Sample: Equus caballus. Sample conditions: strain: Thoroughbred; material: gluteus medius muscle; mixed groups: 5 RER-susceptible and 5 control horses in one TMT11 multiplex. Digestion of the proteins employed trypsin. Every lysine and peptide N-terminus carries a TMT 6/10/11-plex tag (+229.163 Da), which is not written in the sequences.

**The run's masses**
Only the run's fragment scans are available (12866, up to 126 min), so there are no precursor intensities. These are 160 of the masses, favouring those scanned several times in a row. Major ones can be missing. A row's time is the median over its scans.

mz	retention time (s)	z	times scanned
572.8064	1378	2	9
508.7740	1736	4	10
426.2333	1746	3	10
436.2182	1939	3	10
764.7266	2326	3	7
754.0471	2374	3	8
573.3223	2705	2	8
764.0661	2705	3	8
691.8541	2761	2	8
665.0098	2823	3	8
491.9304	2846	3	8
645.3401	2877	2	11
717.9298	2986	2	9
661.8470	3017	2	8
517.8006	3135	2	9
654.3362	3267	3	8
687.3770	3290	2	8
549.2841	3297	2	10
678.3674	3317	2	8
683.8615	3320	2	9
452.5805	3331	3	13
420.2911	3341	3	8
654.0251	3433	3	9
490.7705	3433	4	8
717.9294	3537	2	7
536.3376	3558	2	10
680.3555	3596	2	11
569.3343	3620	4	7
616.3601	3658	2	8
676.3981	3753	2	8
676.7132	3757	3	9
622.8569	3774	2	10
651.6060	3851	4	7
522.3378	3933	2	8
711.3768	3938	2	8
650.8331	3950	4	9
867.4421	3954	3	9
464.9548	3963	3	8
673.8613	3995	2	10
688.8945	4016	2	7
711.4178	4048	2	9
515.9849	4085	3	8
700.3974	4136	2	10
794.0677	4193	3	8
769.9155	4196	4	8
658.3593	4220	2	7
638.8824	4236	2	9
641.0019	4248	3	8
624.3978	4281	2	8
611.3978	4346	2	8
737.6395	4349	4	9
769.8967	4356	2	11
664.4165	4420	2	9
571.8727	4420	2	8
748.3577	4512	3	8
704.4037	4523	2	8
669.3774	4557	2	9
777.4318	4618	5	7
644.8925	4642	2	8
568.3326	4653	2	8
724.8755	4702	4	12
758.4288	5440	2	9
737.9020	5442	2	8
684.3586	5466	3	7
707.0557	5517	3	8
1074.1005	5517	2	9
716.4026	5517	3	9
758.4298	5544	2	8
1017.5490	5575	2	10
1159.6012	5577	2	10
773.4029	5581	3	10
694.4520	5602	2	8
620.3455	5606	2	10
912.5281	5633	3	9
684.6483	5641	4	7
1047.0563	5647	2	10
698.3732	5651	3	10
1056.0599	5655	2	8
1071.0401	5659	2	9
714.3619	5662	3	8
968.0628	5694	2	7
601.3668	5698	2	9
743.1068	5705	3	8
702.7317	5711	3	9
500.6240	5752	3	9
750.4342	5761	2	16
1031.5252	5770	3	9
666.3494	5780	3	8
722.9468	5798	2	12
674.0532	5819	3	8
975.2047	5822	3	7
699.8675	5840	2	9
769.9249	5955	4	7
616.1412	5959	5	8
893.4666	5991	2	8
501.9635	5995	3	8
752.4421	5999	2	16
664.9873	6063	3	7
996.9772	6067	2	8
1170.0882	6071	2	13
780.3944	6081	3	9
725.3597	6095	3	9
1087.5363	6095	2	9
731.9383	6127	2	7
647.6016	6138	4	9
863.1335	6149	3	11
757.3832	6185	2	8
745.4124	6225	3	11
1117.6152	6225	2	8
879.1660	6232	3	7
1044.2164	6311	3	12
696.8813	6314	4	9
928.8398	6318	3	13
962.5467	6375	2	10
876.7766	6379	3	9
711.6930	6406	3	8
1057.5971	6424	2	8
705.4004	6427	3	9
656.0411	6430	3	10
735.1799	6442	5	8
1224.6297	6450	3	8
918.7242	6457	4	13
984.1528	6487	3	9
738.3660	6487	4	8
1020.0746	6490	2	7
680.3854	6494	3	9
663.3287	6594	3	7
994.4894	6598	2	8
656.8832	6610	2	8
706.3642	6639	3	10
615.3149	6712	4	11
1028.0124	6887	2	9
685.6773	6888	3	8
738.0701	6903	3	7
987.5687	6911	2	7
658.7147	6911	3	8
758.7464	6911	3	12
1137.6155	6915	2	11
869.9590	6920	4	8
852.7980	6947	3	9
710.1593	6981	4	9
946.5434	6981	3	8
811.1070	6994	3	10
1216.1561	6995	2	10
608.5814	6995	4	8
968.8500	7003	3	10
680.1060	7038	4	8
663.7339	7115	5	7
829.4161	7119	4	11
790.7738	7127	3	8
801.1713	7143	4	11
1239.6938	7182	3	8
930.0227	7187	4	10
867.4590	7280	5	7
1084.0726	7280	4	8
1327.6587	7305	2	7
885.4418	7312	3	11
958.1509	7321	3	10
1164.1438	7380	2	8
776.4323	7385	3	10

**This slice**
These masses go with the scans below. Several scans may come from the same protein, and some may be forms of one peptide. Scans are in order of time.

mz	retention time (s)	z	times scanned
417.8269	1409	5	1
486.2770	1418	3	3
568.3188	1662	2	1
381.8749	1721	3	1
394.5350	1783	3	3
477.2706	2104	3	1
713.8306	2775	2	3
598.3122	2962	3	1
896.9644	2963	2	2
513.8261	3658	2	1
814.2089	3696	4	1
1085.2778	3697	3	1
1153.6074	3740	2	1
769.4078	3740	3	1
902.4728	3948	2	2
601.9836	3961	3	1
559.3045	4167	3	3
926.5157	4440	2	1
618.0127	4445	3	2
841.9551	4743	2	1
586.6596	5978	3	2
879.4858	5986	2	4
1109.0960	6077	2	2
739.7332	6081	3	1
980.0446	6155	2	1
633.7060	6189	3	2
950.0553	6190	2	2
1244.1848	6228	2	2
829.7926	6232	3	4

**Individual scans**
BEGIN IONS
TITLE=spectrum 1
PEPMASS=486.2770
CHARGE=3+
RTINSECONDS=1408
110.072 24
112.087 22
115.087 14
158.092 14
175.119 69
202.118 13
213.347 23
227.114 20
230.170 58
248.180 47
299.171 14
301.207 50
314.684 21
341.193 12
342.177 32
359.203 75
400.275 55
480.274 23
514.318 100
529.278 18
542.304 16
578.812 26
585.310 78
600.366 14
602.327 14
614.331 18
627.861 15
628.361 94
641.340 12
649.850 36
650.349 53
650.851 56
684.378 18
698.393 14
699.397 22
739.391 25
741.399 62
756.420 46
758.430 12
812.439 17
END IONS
Fragment ions:
* 514.318 = b3
* 628.361 = b4
* 585.310 = y5-NH3
* 359.203 = y3
* 175.119 = y1
* 741.399 = y7-NH3
* 230.170 = whole tag
* 400.275 = b2
* 301.207 = b1
* 756.420 = b6
* 342.177 = y3-NH3
* 578.812 = y11++
* 739.391 = b6-NH3
* 480.274 = precursor-H2O+++
* 112.087 = Imm-R-NH3
* 699.397 = b5
* 684.378 = y6-NH3
* 529.278 = y10++
* 812.439 = y8-NH3
* 600.366 = a4
* 158.092 = y1-NH3
* 758.430 = y7
* 341.193 = y3-H2O
Candidates, best first: {"AVNNAGVSRPSR": "99%"}
Protein: Myomesin 2 (MYOM2, A0A9R1SHI9)

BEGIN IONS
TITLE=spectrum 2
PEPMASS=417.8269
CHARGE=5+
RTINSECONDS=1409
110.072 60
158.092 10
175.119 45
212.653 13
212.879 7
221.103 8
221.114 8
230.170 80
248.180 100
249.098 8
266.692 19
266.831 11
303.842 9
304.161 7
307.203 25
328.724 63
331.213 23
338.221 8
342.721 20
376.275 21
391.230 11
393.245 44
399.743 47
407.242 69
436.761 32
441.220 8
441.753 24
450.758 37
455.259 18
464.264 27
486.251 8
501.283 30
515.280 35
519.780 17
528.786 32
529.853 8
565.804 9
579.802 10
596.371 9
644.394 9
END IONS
Fragment ions:
* 230.170 = whole tag
* 407.242 = b5++
* 110.072 = Imm-H
* 399.743 = y4++
* 450.758 = b6++
* 515.280 = b7++
* 528.786 = y6++
* 464.264 = y5++
* 307.203 = b3++
* 441.753 = b6-H2O++
* 331.213 = y3++
* 376.275 = y1
* 342.721 = b4++
* 266.692 = y2++
* 455.259 = y5-H2O++
* 519.780 = y6-H2O++
* 391.230 = y4-NH3++
* 266.831 = y4+++
* 579.802 = b8++
* 596.371 = b3-NH3
* 644.394 = y3-NH3
Candidates, best first: {"RLNAESEEEHERK": "99%"}
Protein: Myomesin 2 (MYOM2, A0A9R1SHI9)

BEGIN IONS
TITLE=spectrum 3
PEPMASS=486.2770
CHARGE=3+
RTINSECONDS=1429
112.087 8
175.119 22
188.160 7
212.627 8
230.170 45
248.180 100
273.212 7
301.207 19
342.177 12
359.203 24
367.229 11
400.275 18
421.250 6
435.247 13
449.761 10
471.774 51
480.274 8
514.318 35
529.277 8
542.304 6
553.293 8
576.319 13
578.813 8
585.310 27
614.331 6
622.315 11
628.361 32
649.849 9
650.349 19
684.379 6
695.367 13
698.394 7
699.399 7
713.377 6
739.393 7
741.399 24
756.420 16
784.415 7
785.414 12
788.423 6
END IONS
The same precursor as scan 1 and at about the same time. Shared peaks include that scan's b3, b4, b5, b6, y1, y3, y10++ and y11++.
Fragment ions:
* 230.170 = whole tag
* 514.318 = b3
* 628.361 = b4
* 585.310 = y5-NH3
* 359.203 = y3
* 741.399 = y7-NH3
* 175.119 = y1
* 301.207 = b1
* 400.275 = b2
* 756.420 = b6
* 342.177 = y3-NH3
* 480.274 = precursor-H2O+++
* 578.813 = y11++
* 529.277 = y10++
* 112.087 = Imm-R-NH3
* 739.393 = b6-NH3
* 273.212 = a1
* 699.399 = b5
* 684.379 = y6-NH3
Candidates, best first: {"AVNNAGVSRPSR": "99%"}
Protein: Myomesin 2 (MYOM2, A0A9R1SHI9)

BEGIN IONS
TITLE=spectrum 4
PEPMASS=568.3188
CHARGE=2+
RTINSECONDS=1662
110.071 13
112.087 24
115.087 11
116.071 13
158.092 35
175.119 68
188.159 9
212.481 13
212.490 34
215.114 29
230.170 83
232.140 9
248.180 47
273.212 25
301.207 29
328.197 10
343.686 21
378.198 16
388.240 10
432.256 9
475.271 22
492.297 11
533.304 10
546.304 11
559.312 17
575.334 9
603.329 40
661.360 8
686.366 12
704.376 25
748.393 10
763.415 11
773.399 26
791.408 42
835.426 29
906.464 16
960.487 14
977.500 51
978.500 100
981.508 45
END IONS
Fragment ions:
* 230.170 = whole tag
* 175.119 = y1
* 791.408 = b6
* 603.329 = b4
* 158.092 = y1-NH3
* 301.207 = b1
* 835.426 = y8
* 215.114 = y2-NH3
* 773.399 = b6-H2O
* 704.376 = b5
* 273.212 = a1
* 112.087 = Imm-R-NH3
* 475.271 = b3
* 559.312 = precursor-H2O++
* 686.366 = b5-H2O
* 763.415 = a6
* 388.240 = b2
* 748.393 = y7
* 328.197 = y3-NH3
* 533.304 = y5
* 232.140 = y2
* 575.334 = a4
* 432.256 = y4
* 661.360 = y6
Candidates, best first: {"ASSQTSLGR": "90%"}
Protein: Myomesin 2 (MYOM2, A0A9R1SHI9)

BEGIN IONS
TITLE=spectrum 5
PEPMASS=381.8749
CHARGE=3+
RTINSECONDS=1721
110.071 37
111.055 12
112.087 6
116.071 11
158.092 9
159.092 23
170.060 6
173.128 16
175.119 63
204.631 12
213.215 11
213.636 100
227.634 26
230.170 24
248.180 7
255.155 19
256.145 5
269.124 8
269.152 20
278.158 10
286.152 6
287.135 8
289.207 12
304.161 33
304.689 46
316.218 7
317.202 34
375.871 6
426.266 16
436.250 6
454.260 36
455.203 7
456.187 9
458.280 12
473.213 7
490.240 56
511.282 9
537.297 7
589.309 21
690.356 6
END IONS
Fragment ions:
* 175.119 = y1
* 490.240 = y3
* 110.071 = Imm-H
* 454.260 = b2
* 317.202 = b1
* 304.161 = y2
* 227.634 = b2++
* 230.170 = whole tag
* 159.092 = Imm-W
* 589.309 = y4
* 269.152 = b3-H2O++
* 426.266 = a2
* 289.207 = a1
* 278.158 = b3++
* 158.092 = y1-NH3
* 287.135 = y2-NH3
* 537.297 = b3-H2O
* 473.213 = y3-NH3
* 112.087 = Imm-R-NH3
* 436.250 = b2-H2O
* 375.871 = precursor-H2O+++
* 286.152 = y2-H2O
* 690.356 = y5
Candidates, best first: {"SHTVWER": "99%"}
Protein: Myomesin 2 (MYOM2, A0A9R1SHI9)

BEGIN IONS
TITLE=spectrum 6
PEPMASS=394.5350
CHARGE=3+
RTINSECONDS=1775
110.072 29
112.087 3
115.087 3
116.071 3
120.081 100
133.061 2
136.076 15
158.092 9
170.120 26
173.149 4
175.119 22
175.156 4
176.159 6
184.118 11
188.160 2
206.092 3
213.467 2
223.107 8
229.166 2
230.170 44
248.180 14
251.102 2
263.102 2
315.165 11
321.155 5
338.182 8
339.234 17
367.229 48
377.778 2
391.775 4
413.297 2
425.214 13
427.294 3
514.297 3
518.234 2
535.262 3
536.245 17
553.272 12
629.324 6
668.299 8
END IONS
Fragment ions:
* 120.081 = Imm-F
* 367.229 = b1
* 230.170 = whole tag
* 110.072 = Imm-H
* 175.119 = y1
* 339.234 = a1
* 536.245 = y4-NH3
* 136.076 = Imm-Y
* 425.214 = y3
* 553.272 = y4
* 184.118 = b1++
* 315.165 = b3++
* 158.092 = y1-NH3
* 668.299 = y5
* 223.107 = internal SY-CO
* 338.182 = y2
* 629.324 = b3
* 321.155 = y2-NH3
* 535.262 = y4-H2O
* 112.087 = Imm-R-NH3
* 514.297 = b2
* 263.102 = internal FD
* 251.102 = internal SY
Candidates, best first: {"HFDQSYR": "99%"}
Protein: Myomesin 2 (MYOM2, A0A9R1SHI9)

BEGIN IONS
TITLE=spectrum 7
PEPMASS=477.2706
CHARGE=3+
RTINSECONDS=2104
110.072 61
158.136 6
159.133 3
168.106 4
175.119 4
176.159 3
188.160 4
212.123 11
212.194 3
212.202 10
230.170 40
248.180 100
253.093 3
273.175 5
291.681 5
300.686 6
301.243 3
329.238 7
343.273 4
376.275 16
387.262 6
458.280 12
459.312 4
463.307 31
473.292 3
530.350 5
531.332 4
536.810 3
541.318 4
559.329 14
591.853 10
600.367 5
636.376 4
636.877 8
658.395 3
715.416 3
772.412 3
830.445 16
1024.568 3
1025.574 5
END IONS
Fragment ions:
* 110.072 = Imm-H
* 230.170 = whole tag
* 463.307 = y2
* 830.445 = b6
* 376.275 = y1
* 559.329 = b3
* 458.280 = b2
* 329.238 = b1
* 300.686 = y3++
* 291.681 = y3-H2O++
* 600.367 = y3
* 541.318 = b3-H2O
* 531.332 = a3
* 301.243 = a1
* 658.395 = b4
* 715.416 = b5
* 253.093 = internal DH
* 772.412 = y5
Candidates, best first: {"VETVGDHSK": "99%"}
Protein: Myomesin 2 (MYOM2, A0A9R1SHI9)

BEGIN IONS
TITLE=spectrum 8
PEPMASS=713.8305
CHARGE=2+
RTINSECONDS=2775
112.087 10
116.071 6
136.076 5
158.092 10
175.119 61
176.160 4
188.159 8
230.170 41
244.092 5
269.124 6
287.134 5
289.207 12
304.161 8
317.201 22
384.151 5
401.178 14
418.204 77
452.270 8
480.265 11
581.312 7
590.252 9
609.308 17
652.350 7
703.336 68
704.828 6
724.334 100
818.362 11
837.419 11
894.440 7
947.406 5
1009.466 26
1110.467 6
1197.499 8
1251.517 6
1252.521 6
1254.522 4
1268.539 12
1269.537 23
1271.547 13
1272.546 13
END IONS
Fragment ions:
* 724.334 = b4
* 418.204 = y3
* 703.336 = y6
* 175.119 = y1
* 230.170 = whole tag
* 1009.466 = b7
* 317.201 = b1
* 609.308 = b3
* 401.178 = y3-NH3
* 289.207 = a1
* 818.362 = y7
* 480.265 = b2
* 837.419 = b5
* 158.092 = y1-NH3
* 112.087 = Imm-R-NH3
* 590.252 = y5
* 452.270 = a2
* 304.161 = y2
* 894.440 = b6
* 581.312 = a3
* 704.828 = precursor-H2O++
* 1110.467 = y9
* 244.092 = internal NE
* 136.076 = Imm-Y
* 287.134 = y2-NH3
* 947.406 = y8
Candidates, best first: {"SYEDIGDNER": "99%"}
Protein: Myomesin 2 (MYOM2, A0A9R1SHI9)

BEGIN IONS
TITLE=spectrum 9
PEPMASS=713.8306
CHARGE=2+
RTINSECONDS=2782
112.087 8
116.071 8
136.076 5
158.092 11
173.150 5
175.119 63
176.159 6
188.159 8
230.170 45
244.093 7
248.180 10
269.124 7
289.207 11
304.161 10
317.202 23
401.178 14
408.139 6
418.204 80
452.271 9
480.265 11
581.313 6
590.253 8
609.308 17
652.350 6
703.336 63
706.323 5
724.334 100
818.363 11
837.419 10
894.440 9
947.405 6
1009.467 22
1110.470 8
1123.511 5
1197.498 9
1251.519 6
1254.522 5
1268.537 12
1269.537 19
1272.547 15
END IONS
Same precursor as scan 8 and at about the same time. Recurring here: scan 8's y1, y2, y3, y5, y6, y7, y8 and y9.
Fragment ions:
* 724.334 = b4
* 418.204 = y3
* 175.119 = y1
* 703.336 = y6
* 230.170 = whole tag
* 317.202 = b1
* 1009.467 = b7
* 609.308 = b3
* 401.178 = y3-NH3
* 480.265 = b2
* 289.207 = a1
* 818.363 = y7
* 158.092 = y1-NH3
* 837.419 = b5
* 304.161 = y2
* 894.440 = b6
* 452.271 = a2
* 590.253 = y5
* 112.087 = Imm-R-NH3
* 1110.470 = y9
* 244.093 = internal NE
* 947.405 = y8
* 408.139 = internal YED
* 581.313 = a3
* 1123.511 = b8
* 136.076 = Imm-Y
* 706.323 = b4-H2O
Candidates, best first: {"SYEDIGDNER": "99%"}
Protein: Myomesin 2 (MYOM2, A0A9R1SHI9)

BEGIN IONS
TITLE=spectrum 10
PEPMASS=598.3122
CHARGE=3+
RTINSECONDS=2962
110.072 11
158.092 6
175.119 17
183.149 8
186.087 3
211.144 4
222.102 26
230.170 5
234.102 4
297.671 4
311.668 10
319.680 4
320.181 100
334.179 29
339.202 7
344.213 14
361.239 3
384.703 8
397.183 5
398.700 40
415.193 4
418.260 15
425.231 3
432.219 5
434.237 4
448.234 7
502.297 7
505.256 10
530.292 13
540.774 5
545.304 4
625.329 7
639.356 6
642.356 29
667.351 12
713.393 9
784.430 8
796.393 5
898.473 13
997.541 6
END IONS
Fragment ions:
* 398.700 = b4++
* 334.179 = b3++
* 642.356 = y5
* 175.119 = y1
* 344.213 = b1
* 898.473 = y8
* 530.292 = b2
* 667.351 = b3
* 110.072 = Imm-H
* 505.256 = b6++
* 713.393 = y6
* 183.149 = internal PI-CO
* 784.430 = y7
* 625.329 = y5-NH3
* 339.202 = internal PIQ
* 502.297 = a2
* 448.234 = b5++
* 639.356 = a3
* 158.092 = y1-NH3
* 997.541 = y9
* 540.774 = b7++
* 796.393 = b4
* 432.219 = y3
* 230.170 = whole tag
* 545.304 = y4
* 211.144 = internal PI
* 415.193 = y3-NH3
* 186.087 = internal NA
Candidates, best first: {"NWHEVNAAPIQER": "99%"}
Protein: Myomesin 2 (MYOM2, A0A9R1SHI9)

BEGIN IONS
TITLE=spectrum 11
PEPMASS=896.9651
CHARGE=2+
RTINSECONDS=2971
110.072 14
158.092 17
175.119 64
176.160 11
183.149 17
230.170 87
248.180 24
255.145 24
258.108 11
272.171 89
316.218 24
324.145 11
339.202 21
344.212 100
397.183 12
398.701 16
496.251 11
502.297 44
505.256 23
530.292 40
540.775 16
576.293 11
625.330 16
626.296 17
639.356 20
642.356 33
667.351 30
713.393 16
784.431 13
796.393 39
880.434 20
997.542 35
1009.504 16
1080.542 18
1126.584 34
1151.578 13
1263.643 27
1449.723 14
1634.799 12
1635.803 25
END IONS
The same neutral mass as scan 10, at another charge and at about the same time. The peaks in common include that scan's b4, b6++, b7++, y1, y5, y6, y7 and y9.
Fragment ions:
* 344.212 = b1
* 230.170 = whole tag
* 175.119 = y1
* 502.297 = a2
* 530.292 = b2
* 796.393 = b4
* 997.542 = y9
* 1126.584 = y10
* 642.356 = y5
* 667.351 = b3
* 1263.643 = y11
* 316.218 = a1
* 505.256 = b6++
* 339.202 = internal PIQ
* 639.356 = a3
* 1080.542 = b7
* 158.092 = y1-NH3
* 1009.504 = b6
* 540.775 = b7++
* 625.330 = y5-NH3
* 713.393 = y6
* 110.072 = Imm-H
* 1449.723 = y12
* 784.431 = y7
* 1151.578 = b8
* 258.108 = internal QE
* 576.293 = b8++
* 324.145 = internal WH
* 496.251 = b6-H2O++
Candidates, best first: {"NWHEVNAAPIQER": "99%"}
Protein: Myomesin 2 (MYOM2, A0A9R1SHI9)

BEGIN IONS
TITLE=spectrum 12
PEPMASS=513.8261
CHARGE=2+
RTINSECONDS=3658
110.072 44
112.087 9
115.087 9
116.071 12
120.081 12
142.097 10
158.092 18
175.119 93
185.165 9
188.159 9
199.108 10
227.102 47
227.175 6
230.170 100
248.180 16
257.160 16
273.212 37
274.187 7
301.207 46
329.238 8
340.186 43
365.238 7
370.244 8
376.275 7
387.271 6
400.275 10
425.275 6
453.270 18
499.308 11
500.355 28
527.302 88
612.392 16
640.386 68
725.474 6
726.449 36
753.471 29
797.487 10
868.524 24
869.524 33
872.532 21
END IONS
Fragment ions:
* 230.170 = whole tag
* 175.119 = y1
* 527.302 = b3
* 640.386 = b4
* 227.102 = internal PE
* 301.207 = b1
* 340.186 = internal PEI
* 273.212 = a1
* 726.449 = y6
* 753.471 = b5
* 500.355 = y4
* 158.092 = y1-NH3
* 453.270 = internal PEIL
* 257.160 = y2-NH3
* 612.392 = a4
* 499.308 = a3
* 199.108 = internal PE-CO
* 112.087 = Imm-R-NH3
* 370.244 = y3-NH3
* 274.187 = y2
* 725.474 = a5
* 227.175 = internal IL
* 387.271 = y3
Candidates, best first: {"APEILVR": "99%"}
Protein: Myomesin 2 (MYOM2, A0A9R1SHI9)

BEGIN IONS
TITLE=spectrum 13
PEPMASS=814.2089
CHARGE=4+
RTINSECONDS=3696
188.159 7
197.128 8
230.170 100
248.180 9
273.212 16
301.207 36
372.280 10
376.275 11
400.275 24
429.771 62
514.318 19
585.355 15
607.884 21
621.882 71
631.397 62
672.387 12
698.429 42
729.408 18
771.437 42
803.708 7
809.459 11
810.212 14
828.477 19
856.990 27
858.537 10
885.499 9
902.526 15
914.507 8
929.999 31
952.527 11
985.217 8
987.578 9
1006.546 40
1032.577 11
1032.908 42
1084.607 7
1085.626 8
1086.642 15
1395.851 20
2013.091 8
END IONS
Fragment ions:
* 230.170 = whole tag
* 621.882 = b9++
* 631.397 = y4
* 429.771 = y6++
* 771.437 = b12++
* 698.429 = y11++
* 1006.546 = y17++
* 301.207 = b1
* 929.999 = b15++
* 856.990 = y14++
* 400.275 = b2
* 1395.851 = y11
* 514.318 = b3
* 828.477 = b7
* 729.408 = b6
* 273.212 = a1
* 585.355 = b4
* 1086.642 = y8
* 672.387 = b5
* 376.275 = y1
* 809.459 = y19+++
* 858.537 = y6
* 372.280 = a2
* 987.578 = y7
* 885.499 = b8
* 914.507 = y15++
* 985.217 = y25+++
* 197.128 = internal PV
* 1084.607 = b18++
Candidates, best first: {"AVNASGVGKPSDTSEPVLVEARPGTK": "99%"}
Protein: Myomesin 2 (MYOM2, A0A9R1SHI9)

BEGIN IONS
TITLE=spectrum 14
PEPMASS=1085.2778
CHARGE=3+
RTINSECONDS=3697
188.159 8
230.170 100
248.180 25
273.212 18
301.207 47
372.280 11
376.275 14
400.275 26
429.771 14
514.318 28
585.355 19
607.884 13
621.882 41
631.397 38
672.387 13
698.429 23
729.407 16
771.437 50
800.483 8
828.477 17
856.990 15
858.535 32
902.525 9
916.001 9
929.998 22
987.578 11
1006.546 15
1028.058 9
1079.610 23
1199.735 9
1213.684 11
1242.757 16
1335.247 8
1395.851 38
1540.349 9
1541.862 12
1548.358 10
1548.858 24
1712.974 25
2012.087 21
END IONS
Same neutral mass as scan 13, at another charge and at about the same time. Recurring here: that scan's y4, y6, y6++, y7, y11, y11++, y14++ and y17++.
Fragment ions:
* 230.170 = whole tag
* 771.437 = b12++
* 301.207 = b1
* 621.882 = b9++
* 1395.851 = y11
* 631.397 = y4
* 858.535 = y6
* 514.318 = b3
* 400.275 = b2
* 1712.974 = y14
* 698.429 = y11++
* 1079.610 = precursor-NH3+++
* 929.998 = b15++
* 2012.087 = y17
* 585.355 = b4
* 273.212 = a1
* 828.477 = b7
* 1242.757 = b9
* 729.407 = b6
* 856.990 = y14++
* 1006.546 = y17++
* 429.771 = y6++
* 376.275 = y1
* 672.387 = b5
* 1541.862 = b12
* 372.280 = a2
* 987.578 = y7
* 1213.684 = y19++
* 1199.735 = y9
* 1028.058 = b17++
* 800.483 = a7
* 1335.247 = y22++
Candidates, best first: {"AVNASGVGKPSDTSEPVLVEARPGTK": "99%"}
Protein: Myomesin 2 (MYOM2, A0A9R1SHI9)

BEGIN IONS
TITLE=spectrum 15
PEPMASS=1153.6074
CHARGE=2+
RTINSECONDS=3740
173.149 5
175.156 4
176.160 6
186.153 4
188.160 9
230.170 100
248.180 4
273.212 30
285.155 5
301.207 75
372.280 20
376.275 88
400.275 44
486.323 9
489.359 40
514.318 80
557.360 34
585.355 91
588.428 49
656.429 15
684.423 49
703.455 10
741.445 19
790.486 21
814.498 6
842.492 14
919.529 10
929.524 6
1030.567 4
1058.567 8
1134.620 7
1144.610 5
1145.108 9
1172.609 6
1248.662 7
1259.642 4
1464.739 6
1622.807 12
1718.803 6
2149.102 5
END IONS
Fragment ions:
* 230.170 = whole tag
* 585.355 = b4
* 376.275 = y1
* 514.318 = b3
* 301.207 = b1
* 684.423 = b5
* 588.428 = y3
* 400.275 = b2
* 489.359 = y2
* 557.360 = a4
* 273.212 = a1
* 790.486 = y5
* 372.280 = a2
* 741.445 = b6
* 656.429 = a5
* 842.492 = b7
* 1622.807 = y13
* 703.455 = y4
* 919.529 = y6
* 486.323 = a3
* 1145.108 = precursor-NH3++
* 1058.567 = b9
* 1134.620 = y8
* 1248.662 = y9
* 1172.609 = b10
* 1718.803 = b15
* 929.524 = b8
* 814.498 = a7
* 1464.739 = y11
* 285.155 = internal VNA
* 1144.610 = precursor-H2O++
* 1030.567 = y7-NH3
* 1259.642 = b11
Candidates, best first: {"AVNAVGTSENSQESDVIK": "99%"}
Protein: Myomesin 2 (MYOM2, A0A9R1SHI9)

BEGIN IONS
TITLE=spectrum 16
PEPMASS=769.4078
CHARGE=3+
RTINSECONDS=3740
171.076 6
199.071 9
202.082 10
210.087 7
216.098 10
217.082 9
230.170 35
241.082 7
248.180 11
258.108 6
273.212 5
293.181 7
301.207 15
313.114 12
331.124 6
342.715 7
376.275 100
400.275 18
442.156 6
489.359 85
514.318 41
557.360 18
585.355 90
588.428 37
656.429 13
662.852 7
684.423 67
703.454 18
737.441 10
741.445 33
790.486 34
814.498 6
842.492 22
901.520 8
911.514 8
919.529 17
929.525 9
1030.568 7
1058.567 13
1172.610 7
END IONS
Same neutral mass as scan 15, in a different charge state and at about the same time. Shared peaks include that scan's b9, b10, y1, y2, y3, y4, y5 and y6.
Fragment ions:
* 376.275 = y1
* 585.355 = b4
* 489.359 = y2
* 684.423 = b5
* 514.318 = b3
* 588.428 = y3
* 230.170 = whole tag
* 790.486 = y5
* 741.445 = b6
* 842.492 = b7
* 703.454 = y4
* 557.360 = a4
* 400.275 = b2
* 919.529 = y6
* 301.207 = b1
* 656.429 = a5
* 1058.567 = b9
* 313.114 = internal SEN-H2O
* 202.082 = internal NS
* 216.098 = internal SQ
* 217.082 = internal SE
* 929.525 = b8
* 199.071 = internal SE-H2O
* 911.514 = b8-H2O
* 901.520 = y6-H2O
* 1172.610 = b10
* 1030.568 = y7-NH3
* 814.498 = a7
* 331.124 = internal SEN
* 258.108 = internal QE
* 273.212 = a1
Candidates, best first: {"AVNAVGTSENSQESDVIK": "99%"}
Protein: Myomesin 2 (MYOM2, A0A9R1SHI9)

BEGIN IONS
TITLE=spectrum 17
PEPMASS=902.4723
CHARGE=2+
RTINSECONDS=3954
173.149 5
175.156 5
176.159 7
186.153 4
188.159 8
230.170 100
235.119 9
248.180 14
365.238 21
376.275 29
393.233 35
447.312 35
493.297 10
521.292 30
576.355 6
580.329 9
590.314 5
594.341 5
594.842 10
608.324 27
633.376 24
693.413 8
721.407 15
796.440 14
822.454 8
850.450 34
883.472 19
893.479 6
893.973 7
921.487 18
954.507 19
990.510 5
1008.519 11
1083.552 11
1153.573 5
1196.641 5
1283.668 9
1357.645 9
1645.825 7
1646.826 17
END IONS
Fragment ions:
* 230.170 = whole tag
* 393.233 = b1
* 447.312 = y2
* 850.450 = b5
* 521.292 = b2
* 376.275 = y1
* 608.324 = b3
* 633.376 = y4
* 365.238 = a1
* 954.507 = y7
* 883.472 = y6
* 921.487 = b6
* 721.407 = b4
* 796.440 = y5
* 1008.519 = b7
* 1083.552 = y8
* 493.297 = a2
* 580.329 = a3
* 1283.668 = y10
* 1357.645 = b10
* 693.413 = a4
* 822.454 = a5
* 893.973 = precursor-NH3++
* 576.355 = y3
* 893.479 = precursor-H2O++
* 1196.641 = y9
* 1153.573 = b8-H2O
* 990.510 = b7-H2O
* 590.314 = b3-H2O
Candidates, best first: {"YQSLEASYGEAK": "99%"}
Protein: Myomesin 2 (MYOM2, A0A9R1SHI9)

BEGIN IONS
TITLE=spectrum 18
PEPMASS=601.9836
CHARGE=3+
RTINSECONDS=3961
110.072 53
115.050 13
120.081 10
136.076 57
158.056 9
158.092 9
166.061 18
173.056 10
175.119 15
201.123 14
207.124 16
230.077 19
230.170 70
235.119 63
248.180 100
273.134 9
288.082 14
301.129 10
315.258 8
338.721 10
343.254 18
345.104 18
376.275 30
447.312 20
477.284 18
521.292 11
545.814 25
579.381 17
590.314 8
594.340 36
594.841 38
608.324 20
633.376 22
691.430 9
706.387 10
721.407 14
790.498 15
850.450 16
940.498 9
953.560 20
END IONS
Same neutral mass as scan 17, in a different charge state and at about the same time. Shared peaks include scan 17's b2, b3, b4, b5, y1, y2 and y4.
Fragment ions:
* 230.170 = whole tag
* 136.076 = Imm-Y
* 376.275 = y1
* 633.376 = y4
* 608.324 = b3
* 447.312 = y2
* 850.450 = b5
* 721.407 = b4
* 521.292 = b2
* 590.314 = b3-H2O
Candidates, best first: {"YQSLEASYGEAK": "99%"}
Protein: Myomesin 2 (MYOM2, A0A9R1SHI9)

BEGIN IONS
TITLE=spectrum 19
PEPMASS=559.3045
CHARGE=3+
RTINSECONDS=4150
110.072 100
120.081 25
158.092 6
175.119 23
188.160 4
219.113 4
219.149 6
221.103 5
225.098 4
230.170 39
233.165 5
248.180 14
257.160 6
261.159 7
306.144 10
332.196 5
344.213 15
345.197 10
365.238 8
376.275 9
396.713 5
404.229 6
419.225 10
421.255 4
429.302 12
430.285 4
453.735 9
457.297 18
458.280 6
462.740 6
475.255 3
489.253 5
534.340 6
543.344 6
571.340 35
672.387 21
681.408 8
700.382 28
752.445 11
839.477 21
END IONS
Fragment ions:
* 110.072 = Imm-H
* 230.170 = whole tag
* 571.340 = b4
* 700.382 = b5
* 120.081 = Imm-F
* 175.119 = y1
* 672.387 = a5
* 839.477 = y7
* 457.297 = b3
* 344.213 = b2
* 429.302 = a3
* 752.445 = y6
* 306.144 = internal SAF
* 419.225 = b6++
* 453.735 = b7-H2O++
* 681.408 = y5
* 261.159 = internal FL
* 158.092 = y1-NH3
* 462.740 = b7++
* 543.344 = a4
* 257.160 = y2-NH3
* 534.340 = y4
* 404.229 = y3-NH3
* 489.253 = b8-H2O++
* 233.165 = internal FL-CO
* 332.196 = internal AFL
* 219.113 = internal AF
* 421.255 = y3
* 225.098 = internal HS
Candidates, best first: {"GGINEHSAFLFVR": "99%"}
Protein: Myomesin 2 (MYOM2, A0A9R1SHI9)

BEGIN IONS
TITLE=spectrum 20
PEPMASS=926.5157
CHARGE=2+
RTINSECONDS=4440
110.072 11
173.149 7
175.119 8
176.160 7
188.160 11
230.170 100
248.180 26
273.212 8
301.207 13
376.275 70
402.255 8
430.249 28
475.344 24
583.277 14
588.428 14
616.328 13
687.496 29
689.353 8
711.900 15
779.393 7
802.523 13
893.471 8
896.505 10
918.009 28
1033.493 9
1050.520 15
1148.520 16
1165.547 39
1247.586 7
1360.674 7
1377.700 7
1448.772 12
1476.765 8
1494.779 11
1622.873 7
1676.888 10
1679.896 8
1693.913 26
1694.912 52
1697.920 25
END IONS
Fragment ions:
* 230.170 = whole tag
* 376.275 = y1
* 1165.547 = b7
* 687.496 = y4
* 430.249 = b2
* 918.009 = precursor-NH3++
* 475.344 = y2
* 1148.520 = b7-NH3
* 1050.520 = b6
* 711.900 = y9++
* 588.428 = y3
* 583.277 = b7++
* 802.523 = y5
* 301.207 = b1
* 616.328 = b3
* 1448.772 = a10
* 1033.493 = b6-NH3
* 273.212 = a1
* 402.255 = a2
* 1476.765 = b10
* 689.353 = b9++
* 779.393 = b4
* 1247.586 = b8-NH3
* 1360.674 = b9-NH3
* 1377.700 = b9
Candidates, best first: {"AEWYRDDVLVK": "99%"}
Protein: Myomesin 2 (MYOM2, A0A9R1SHI9)

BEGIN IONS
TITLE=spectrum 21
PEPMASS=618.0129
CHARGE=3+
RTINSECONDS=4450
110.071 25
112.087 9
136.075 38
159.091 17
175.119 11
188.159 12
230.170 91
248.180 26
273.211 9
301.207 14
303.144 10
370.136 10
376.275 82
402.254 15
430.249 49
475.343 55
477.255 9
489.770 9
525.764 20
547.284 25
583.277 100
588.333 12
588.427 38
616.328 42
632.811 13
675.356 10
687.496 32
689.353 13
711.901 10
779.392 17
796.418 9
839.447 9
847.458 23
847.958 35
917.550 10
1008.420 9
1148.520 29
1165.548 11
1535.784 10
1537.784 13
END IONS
The same neutral mass as scan 20, in a different charge state and at about the same time. Recurring here: scan 20's b7, b7++, b9++, y1, y2, y3, y4 and y9++.
Fragment ions:
* 583.277 = b7++
* 230.170 = whole tag
* 376.275 = y1
* 475.343 = y2
* 430.249 = b2
* 616.328 = b3
* 588.427 = y3
* 136.075 = Imm-Y
* 687.496 = y4
* 1148.520 = b7-NH3
* 525.764 = b6++
* 159.091 = Imm-W
* 779.392 = b4
* 402.254 = a2
* 301.207 = b1
* 689.353 = b9++
* 632.811 = b8++
* 588.333 = a3
* 1165.548 = b7
* 917.550 = y6
* 711.901 = y9++
* 273.211 = a1
* 112.087 = Imm-R-NH3
Candidates, best first: {"AEWYRDDVLVK": "99%"}
Protein: Myomesin 2 (MYOM2, A0A9R1SHI9)

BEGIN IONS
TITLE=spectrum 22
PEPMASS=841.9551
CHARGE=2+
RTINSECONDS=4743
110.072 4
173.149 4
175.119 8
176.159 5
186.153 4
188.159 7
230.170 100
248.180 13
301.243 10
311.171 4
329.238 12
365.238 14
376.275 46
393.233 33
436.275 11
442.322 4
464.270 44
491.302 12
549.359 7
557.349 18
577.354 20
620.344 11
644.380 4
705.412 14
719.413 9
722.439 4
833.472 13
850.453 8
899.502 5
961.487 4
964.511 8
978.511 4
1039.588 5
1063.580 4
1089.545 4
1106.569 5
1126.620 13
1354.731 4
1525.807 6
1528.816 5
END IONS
Fragment ions:
* 230.170 = whole tag
* 376.275 = y1
* 464.270 = b2
* 393.233 = b1
* 577.354 = b3
* 705.412 = b4
* 365.238 = a1
* 833.472 = b5
* 491.302 = y2
* 620.344 = y3
* 436.275 = a2
* 719.413 = y4
* 964.511 = b6
* 850.453 = y5
* 549.359 = a3
* 1106.569 = y7
* 1089.545 = y7-NH3
* 978.511 = y6
* 961.487 = y6-NH3
* 1063.580 = b7
Candidates, best first: {"YAIQQMVEDK": "99%"}
Protein: Myomesin 2 (MYOM2, A0A9R1SHI9)

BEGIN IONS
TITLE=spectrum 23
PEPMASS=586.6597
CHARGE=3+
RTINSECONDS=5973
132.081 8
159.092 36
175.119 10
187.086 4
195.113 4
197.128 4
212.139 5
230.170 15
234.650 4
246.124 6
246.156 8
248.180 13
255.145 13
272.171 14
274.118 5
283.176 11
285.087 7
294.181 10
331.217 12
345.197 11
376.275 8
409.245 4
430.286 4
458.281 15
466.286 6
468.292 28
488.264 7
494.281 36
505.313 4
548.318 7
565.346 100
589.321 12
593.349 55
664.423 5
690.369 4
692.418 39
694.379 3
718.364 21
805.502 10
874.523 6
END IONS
Fragment ions:
* 565.346 = y5
* 593.349 = b3
* 692.418 = b4
* 494.281 = b2
* 159.092 = Imm-W
* 468.292 = y4
* 230.170 = whole tag
* 272.171 = y2
* 255.145 = y2-NH3
* 331.217 = b1
* 283.176 = y5++
* 805.502 = b5
* 294.181 = internal PPV
* 175.119 = y1
* 548.318 = y5-NH3
* 466.286 = a2
* 874.523 = b6-H2O
* 246.124 = internal SW-CO
* 664.423 = a4
* 274.118 = internal SW
* 197.128 = internal PV
* 195.113 = internal PP
* 234.650 = y4++
Candidates, best first: {"TYVVLSWDPPVPR": "99%"}
Protein: Myomesin 2 (MYOM2, A0A9R1SHI9)

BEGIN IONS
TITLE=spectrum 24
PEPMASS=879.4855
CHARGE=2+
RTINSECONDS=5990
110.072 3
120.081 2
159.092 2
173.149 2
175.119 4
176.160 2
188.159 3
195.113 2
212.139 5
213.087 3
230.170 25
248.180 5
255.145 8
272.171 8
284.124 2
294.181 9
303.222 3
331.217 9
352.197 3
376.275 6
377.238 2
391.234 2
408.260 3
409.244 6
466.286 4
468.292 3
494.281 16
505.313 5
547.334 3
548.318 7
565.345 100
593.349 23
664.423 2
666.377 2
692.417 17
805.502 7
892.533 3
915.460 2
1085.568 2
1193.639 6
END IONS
The same neutral mass as scan 23, in a different charge state and at about the same time. Recurring here: scan 23's b2, b3, b4, b5, y1, y2, y4 and y5.
Fragment ions:
* 565.345 = y5
* 230.170 = whole tag
* 593.349 = b3
* 692.417 = b4
* 494.281 = b2
* 331.217 = b1
* 294.181 = internal PPV
* 272.171 = y2
* 255.145 = y2-NH3
* 548.318 = y5-NH3
* 805.502 = b5
* 1193.639 = b8
* 175.119 = y1
* 466.286 = a2
* 468.292 = y4
* 892.533 = b6
* 303.222 = a1
* 213.087 = internal DP
* 391.234 = internal PPVP
* 195.113 = internal PP
* 664.423 = a4
* 159.092 = Imm-W
Candidates, best first: {"TYVVLSWDPPVPR": "99%"}
Protein: Myomesin 2 (MYOM2, A0A9R1SHI9)

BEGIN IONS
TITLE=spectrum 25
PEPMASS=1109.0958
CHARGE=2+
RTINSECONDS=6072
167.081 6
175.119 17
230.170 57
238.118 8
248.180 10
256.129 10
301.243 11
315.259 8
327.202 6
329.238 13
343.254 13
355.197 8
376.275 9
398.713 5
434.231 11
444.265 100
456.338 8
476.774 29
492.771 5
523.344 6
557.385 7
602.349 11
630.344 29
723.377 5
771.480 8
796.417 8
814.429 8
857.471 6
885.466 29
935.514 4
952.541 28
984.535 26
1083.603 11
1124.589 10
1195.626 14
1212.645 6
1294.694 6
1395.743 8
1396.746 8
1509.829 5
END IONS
Fragment ions:
* 230.170 = whole tag
* 343.254 = b1
* 376.275 = y1
* 315.259 = a1
* 771.480 = b5
* 456.338 = b2
* 557.385 = b3
* 523.344 = y2
Candidates, best first: {"ILTVDGLTEGSSYEFK": "90%"}
Protein: Myomesin 2 (MYOM2, A0A9R1SHI9)

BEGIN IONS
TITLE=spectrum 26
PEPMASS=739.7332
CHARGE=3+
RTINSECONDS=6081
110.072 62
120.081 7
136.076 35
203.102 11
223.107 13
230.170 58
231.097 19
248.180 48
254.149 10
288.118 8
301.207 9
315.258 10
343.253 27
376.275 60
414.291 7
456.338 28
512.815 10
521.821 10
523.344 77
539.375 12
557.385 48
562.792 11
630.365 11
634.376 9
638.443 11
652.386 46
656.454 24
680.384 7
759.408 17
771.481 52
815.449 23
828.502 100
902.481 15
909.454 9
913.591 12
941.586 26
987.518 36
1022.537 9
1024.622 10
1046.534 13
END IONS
The same neutral mass as scan 25, at another charge and at about the same time. Shared peaks include that scan's b1, b2, b3, b5, y1 and y2.
Fragment ions:
* 828.502 = b6
* 523.344 = y2
* 376.275 = y1
* 230.170 = whole tag
* 771.481 = b5
* 557.385 = b3
* 652.386 = y3
* 136.076 = Imm-Y
* 456.338 = b2
* 343.253 = b1
* 941.586 = b7
* 656.454 = b4
* 815.449 = y4
* 231.097 = internal TE
* 902.481 = y5
* 1046.534 = y7
* 913.591 = a7
* 539.375 = b3-H2O
* 638.443 = b4-H2O
* 203.102 = internal TE-CO
* 315.258 = a1
* 1024.622 = b8-H2O
* 634.376 = y3-H2O
* 288.118 = internal TEG
* 120.081 = Imm-F
Candidates, best first: {"ILTVDGLTEGSSYEFK": "99%"}
Protein: Myomesin 2 (MYOM2, A0A9R1SHI9)

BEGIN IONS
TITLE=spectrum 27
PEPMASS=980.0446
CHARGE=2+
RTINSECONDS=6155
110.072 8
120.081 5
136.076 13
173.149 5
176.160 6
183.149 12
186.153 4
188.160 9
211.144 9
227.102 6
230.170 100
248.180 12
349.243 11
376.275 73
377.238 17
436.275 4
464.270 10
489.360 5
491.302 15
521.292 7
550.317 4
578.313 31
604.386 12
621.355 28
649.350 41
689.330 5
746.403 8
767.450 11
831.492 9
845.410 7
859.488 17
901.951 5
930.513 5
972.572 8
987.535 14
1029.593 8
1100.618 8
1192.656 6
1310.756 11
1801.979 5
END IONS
Fragment ions:
* 230.170 = whole tag
* 376.275 = y1
* 649.350 = b5
* 578.313 = b4
* 621.355 = a5
* 859.488 = b7
* 377.238 = b1
* 491.302 = y2
* 987.535 = y6
* 136.076 = Imm-Y
* 183.149 = internal PI-CO
* 604.386 = y3
* 349.243 = a1
* 767.450 = y4
* 1310.756 = y9
* 464.270 = b2
* 831.492 = a7
* 211.144 = internal PI
* 1029.593 = b9
* 972.572 = b8
* 1100.618 = y7
* 746.403 = b6
* 521.292 = b3
* 1192.656 = b10
* 120.081 = Imm-F
* 930.513 = y5
* 550.317 = a4
* 436.275 = a2
Candidates, best first: {"FSGGAPILGYYIDK": "99%"}
Protein: Myomesin 2 (MYOM2, A0A9R1SHI9)

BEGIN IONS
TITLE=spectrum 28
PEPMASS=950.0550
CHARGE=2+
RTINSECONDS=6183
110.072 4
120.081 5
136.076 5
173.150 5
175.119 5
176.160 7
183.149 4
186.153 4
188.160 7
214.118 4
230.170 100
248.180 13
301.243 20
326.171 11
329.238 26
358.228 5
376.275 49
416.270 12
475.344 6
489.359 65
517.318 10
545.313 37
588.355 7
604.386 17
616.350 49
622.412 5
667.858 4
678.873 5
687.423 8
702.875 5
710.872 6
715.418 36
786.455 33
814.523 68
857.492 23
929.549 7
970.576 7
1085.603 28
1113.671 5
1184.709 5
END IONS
Fragment ions:
* 230.170 = whole tag
* 814.523 = y5
* 489.359 = y2
* 376.275 = y1
* 616.350 = b4
* 545.313 = b3
* 715.418 = b5
* 786.455 = b6
* 1085.603 = b9
* 329.238 = b1
* 857.492 = b7
* 301.243 = a1
* 604.386 = y3
* 416.270 = b2
* 326.171 = internal LDP
* 517.318 = a3
* 687.423 = a5
* 929.549 = y6
* 588.355 = a4
* 970.576 = b8
* 1184.709 = y9
* 1113.671 = y8
Candidates, best first: {"VSEAVAALDPIDLK": "99%"}
Protein: Myomesin 2 (MYOM2, A0A9R1SHI9)

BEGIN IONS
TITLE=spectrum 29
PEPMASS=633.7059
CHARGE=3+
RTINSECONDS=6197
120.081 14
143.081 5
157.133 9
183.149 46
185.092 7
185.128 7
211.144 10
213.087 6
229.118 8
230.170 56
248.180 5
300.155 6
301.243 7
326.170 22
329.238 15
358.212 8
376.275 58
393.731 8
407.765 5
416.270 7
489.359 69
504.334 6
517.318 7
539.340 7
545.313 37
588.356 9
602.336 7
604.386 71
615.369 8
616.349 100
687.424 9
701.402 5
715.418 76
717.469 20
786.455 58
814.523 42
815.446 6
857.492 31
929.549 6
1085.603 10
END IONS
The same neutral mass as scan 28, at another charge and at about the same time. Shared peaks include that scan's b6, b7, b9, y1, y2, y3, y5 and y6.
Fragment ions:
* 616.349 = b4
* 715.418 = b5
* 604.386 = y3
* 489.359 = y2
* 786.455 = b6
* 376.275 = y1
* 230.170 = whole tag
* 183.149 = internal PI-CO
* 814.523 = y5
* 545.313 = b3
* 857.492 = b7
* 326.170 = internal LDP
* 717.469 = y4
* 329.238 = b1
* 1085.603 = b9
* 211.144 = internal PI
* 157.133 = internal AL-CO
* 687.424 = a5
* 588.356 = a4
* 229.118 = internal LD
* 185.128 = internal AL
* 517.318 = a3
* 185.092 = internal DP-CO
* 416.270 = b2
* 301.243 = a1
* 929.549 = y6
* 300.155 = internal EAV
* 213.087 = internal DP
* 407.765 = y5++
* 143.081 = internal AA
Candidates, best first: {"VSEAVAALDPIDLK": "99%"}
Protein: Myomesin 2 (MYOM2, A0A9R1SHI9)

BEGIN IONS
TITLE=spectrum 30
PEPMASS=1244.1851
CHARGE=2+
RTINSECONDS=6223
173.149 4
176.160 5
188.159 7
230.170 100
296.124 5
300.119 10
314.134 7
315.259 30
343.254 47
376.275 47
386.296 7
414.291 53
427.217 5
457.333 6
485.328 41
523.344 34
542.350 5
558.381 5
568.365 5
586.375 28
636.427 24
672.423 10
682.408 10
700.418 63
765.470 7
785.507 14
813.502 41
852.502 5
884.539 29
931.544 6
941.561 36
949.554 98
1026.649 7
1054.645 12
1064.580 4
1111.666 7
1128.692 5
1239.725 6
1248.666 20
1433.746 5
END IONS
Fragment ions:
* 230.170 = whole tag
* 949.554 = y6
* 700.418 = b5
* 414.291 = b2
* 343.254 = b1
* 376.275 = y1
* 485.328 = b3
* 813.502 = b6
* 941.561 = b8
* 523.344 = y2
* 315.259 = a1
* 884.539 = b7
* 586.375 = b4
* 636.427 = y3
* 1248.666 = y9
* 785.507 = a6
* 1054.645 = b9
* 682.408 = b5-H2O
* 300.119 = internal PSD
* 672.423 = a5
* 765.470 = y4
* 314.134 = internal PSE
* 1111.666 = b10
* 386.296 = a2
* 1026.649 = a9
* 457.333 = a3
* 1239.725 = b11
* 931.544 = y6-H2O
* 1433.746 = y11
* 427.217 = internal PSEL
* 558.381 = a4
* 852.502 = y5
* 296.124 = internal PSE-H2O
* 568.365 = b4-H2O
* 1064.580 = y7
Candidates, best first: {"IAATNLAGIGQPSDPSELFK": "99%"}
Protein: Myomesin 2 (MYOM2, A0A9R1SHI9)

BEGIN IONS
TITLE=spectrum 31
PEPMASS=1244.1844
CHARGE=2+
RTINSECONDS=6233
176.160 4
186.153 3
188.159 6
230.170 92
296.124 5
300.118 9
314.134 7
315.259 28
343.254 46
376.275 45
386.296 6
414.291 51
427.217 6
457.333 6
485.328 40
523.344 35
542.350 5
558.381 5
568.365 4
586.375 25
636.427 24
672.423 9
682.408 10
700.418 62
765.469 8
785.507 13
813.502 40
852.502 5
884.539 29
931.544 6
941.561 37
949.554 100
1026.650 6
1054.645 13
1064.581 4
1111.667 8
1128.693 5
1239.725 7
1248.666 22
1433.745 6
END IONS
Same precursor as scan 30 and at about the same time. Recurring here: scan 30's y2, y3, y4, y5, y6, y7, y9 and y11.
Fragment ions:
* 949.554 = y6
* 230.170 = whole tag
* 700.418 = b5
* 414.291 = b2
* 343.254 = b1
* 376.275 = y1
* 485.328 = b3
* 813.502 = b6
* 941.561 = b8
* 523.344 = y2
* 884.539 = b7
* 315.259 = a1
* 586.375 = b4
* 636.427 = y3
* 1248.666 = y9
* 785.507 = a6
* 1054.645 = b9
* 682.408 = b5-H2O
* 672.423 = a5
* 300.118 = internal PSD
* 765.469 = y4
* 1111.667 = b10
* 1239.725 = b11
* 314.134 = internal PSE
* 386.296 = a2
* 1026.650 = a9
* 457.333 = a3
* 1433.745 = y11
* 931.544 = y6-H2O
* 427.217 = internal PSEL
* 296.124 = internal PSE-H2O
* 558.381 = a4
* 852.502 = y5
* 568.365 = b4-H2O
* 1064.581 = y7
Candidates, best first: {"IAATNLAGIGQPSDPSELFK": "99%"}
Protein: Myomesin 2 (MYOM2, A0A9R1SHI9)

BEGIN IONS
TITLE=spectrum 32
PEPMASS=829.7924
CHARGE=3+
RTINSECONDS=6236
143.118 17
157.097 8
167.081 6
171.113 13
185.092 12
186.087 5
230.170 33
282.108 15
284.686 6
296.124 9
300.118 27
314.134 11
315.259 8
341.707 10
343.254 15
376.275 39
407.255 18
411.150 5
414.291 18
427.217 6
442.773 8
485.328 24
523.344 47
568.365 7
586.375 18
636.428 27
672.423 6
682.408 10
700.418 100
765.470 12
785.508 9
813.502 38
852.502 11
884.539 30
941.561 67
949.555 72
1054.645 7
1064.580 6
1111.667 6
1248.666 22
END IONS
Same neutral mass as scan 30, at another charge and at about the same time. The peaks in common include scan 30's y1, y2, y3, y4, y5, y6, y7 and y9.
Fragment ions:
* 700.418 = b5
* 949.555 = y6
* 941.561 = b8
* 523.344 = y2
* 376.275 = y1
* 813.502 = b6
* 230.170 = whole tag
* 884.539 = b7
* 636.428 = y3
* 300.118 = internal PSD
* 485.328 = b3
* 1248.666 = y9
* 414.291 = b2
* 586.375 = b4
* 143.118 = internal GI-CO
* 282.108 = internal PSD-H2O
* 343.254 = b1
* 171.113 = internal GI
* 185.092 = internal PS
* 765.470 = y4
* 852.502 = y5
* 314.134 = internal PSE
* 682.408 = b5-H2O
* 785.508 = a6
* 296.124 = internal PSE-H2O
* 315.259 = a1
* 157.097 = internal PS-CO
* 568.365 = b4-H2O
* 1054.645 = b9
* 672.423 = a5
* 167.081 = internal PS-H2O
* 427.217 = internal PSEL
* 1064.580 = y7
* 1111.667 = b10
* 186.087 = internal GQ
Candidates, best first: {"IAATNLAGIGQPSDPSELFK": "99%"}
Protein: Myomesin 2 (MYOM2, A0A9R1SHI9)

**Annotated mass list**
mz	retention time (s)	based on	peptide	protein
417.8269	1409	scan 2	RLNAESEEEHERK	MYOM2
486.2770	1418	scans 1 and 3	AVNNAGVSRPSR	MYOM2
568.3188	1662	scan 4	ASSQTSLGR	MYOM2
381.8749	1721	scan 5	SHTVWER	MYOM2
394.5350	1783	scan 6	HFDQSYR	MYOM2
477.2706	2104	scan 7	VETVGDHSK	MYOM2
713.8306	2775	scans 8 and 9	SYEDIGDNER	MYOM2
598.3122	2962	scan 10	NWHEVNAAPIQER	MYOM2
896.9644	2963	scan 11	NWHEVNAAPIQER	MYOM2
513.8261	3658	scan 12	APEILVR	MYOM2
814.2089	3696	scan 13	AVNASGVGKPSDTSEPVLVEARPGTK	MYOM2
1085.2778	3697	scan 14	AVNASGVGKPSDTSEPVLVEARPGTK	MYOM2
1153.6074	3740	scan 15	AVNAVGTSENSQESDVIK	MYOM2
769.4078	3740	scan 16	AVNAVGTSENSQESDVIK	MYOM2
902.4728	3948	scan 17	YQSLEASYGEAK	MYOM2
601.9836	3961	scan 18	YQSLEASYGEAK	MYOM2
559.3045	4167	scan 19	GGINEHSAFLFVR	MYOM2
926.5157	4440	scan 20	AEWYRDDVLVK	MYOM2
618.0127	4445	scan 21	AEWYRDDVLVK	MYOM2
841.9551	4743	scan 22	YAIQQMVEDK	MYOM2
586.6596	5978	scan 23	TYVVLSWDPPVPR	MYOM2
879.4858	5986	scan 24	TYVVLSWDPPVPR	MYOM2
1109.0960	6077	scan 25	ILTVDGLTEGSSYEFK	MYOM2
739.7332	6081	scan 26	ILTVDGLTEGSSYEFK	MYOM2
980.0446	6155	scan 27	FSGGAPILGYYIDK	MYOM2
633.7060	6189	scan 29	VSEAVAALDPIDLK	MYOM2
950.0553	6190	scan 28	VSEAVAALDPIDLK	MYOM2
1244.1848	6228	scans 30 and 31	IAATNLAGIGQPSDPSELFK	MYOM2
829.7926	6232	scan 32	IAATNLAGIGQPSDPSELFK	MYOM2

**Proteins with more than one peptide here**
- Scans 1, 2, 3, 4, 5, 6, 7, 8, 9, 10, 11, 12, 13, 14, 15, 16, 17, 18, 19, 20, 21, 22, 23, 24, 25, 26, 27, 28, 29, 30, 31 and 32: 20 peptides of Myomesin 2 (MYOM2, A0A9R1SHI9). These scans cover residues 38-44, 80-88, 97-109, 112-123, 152-161, 176-182, 185-191, 337-347, 384-396, 482-507, 548-560, 709-726, 759-772, 779-827, 912-937, 969-978 and 981-989 of its 1485 residues.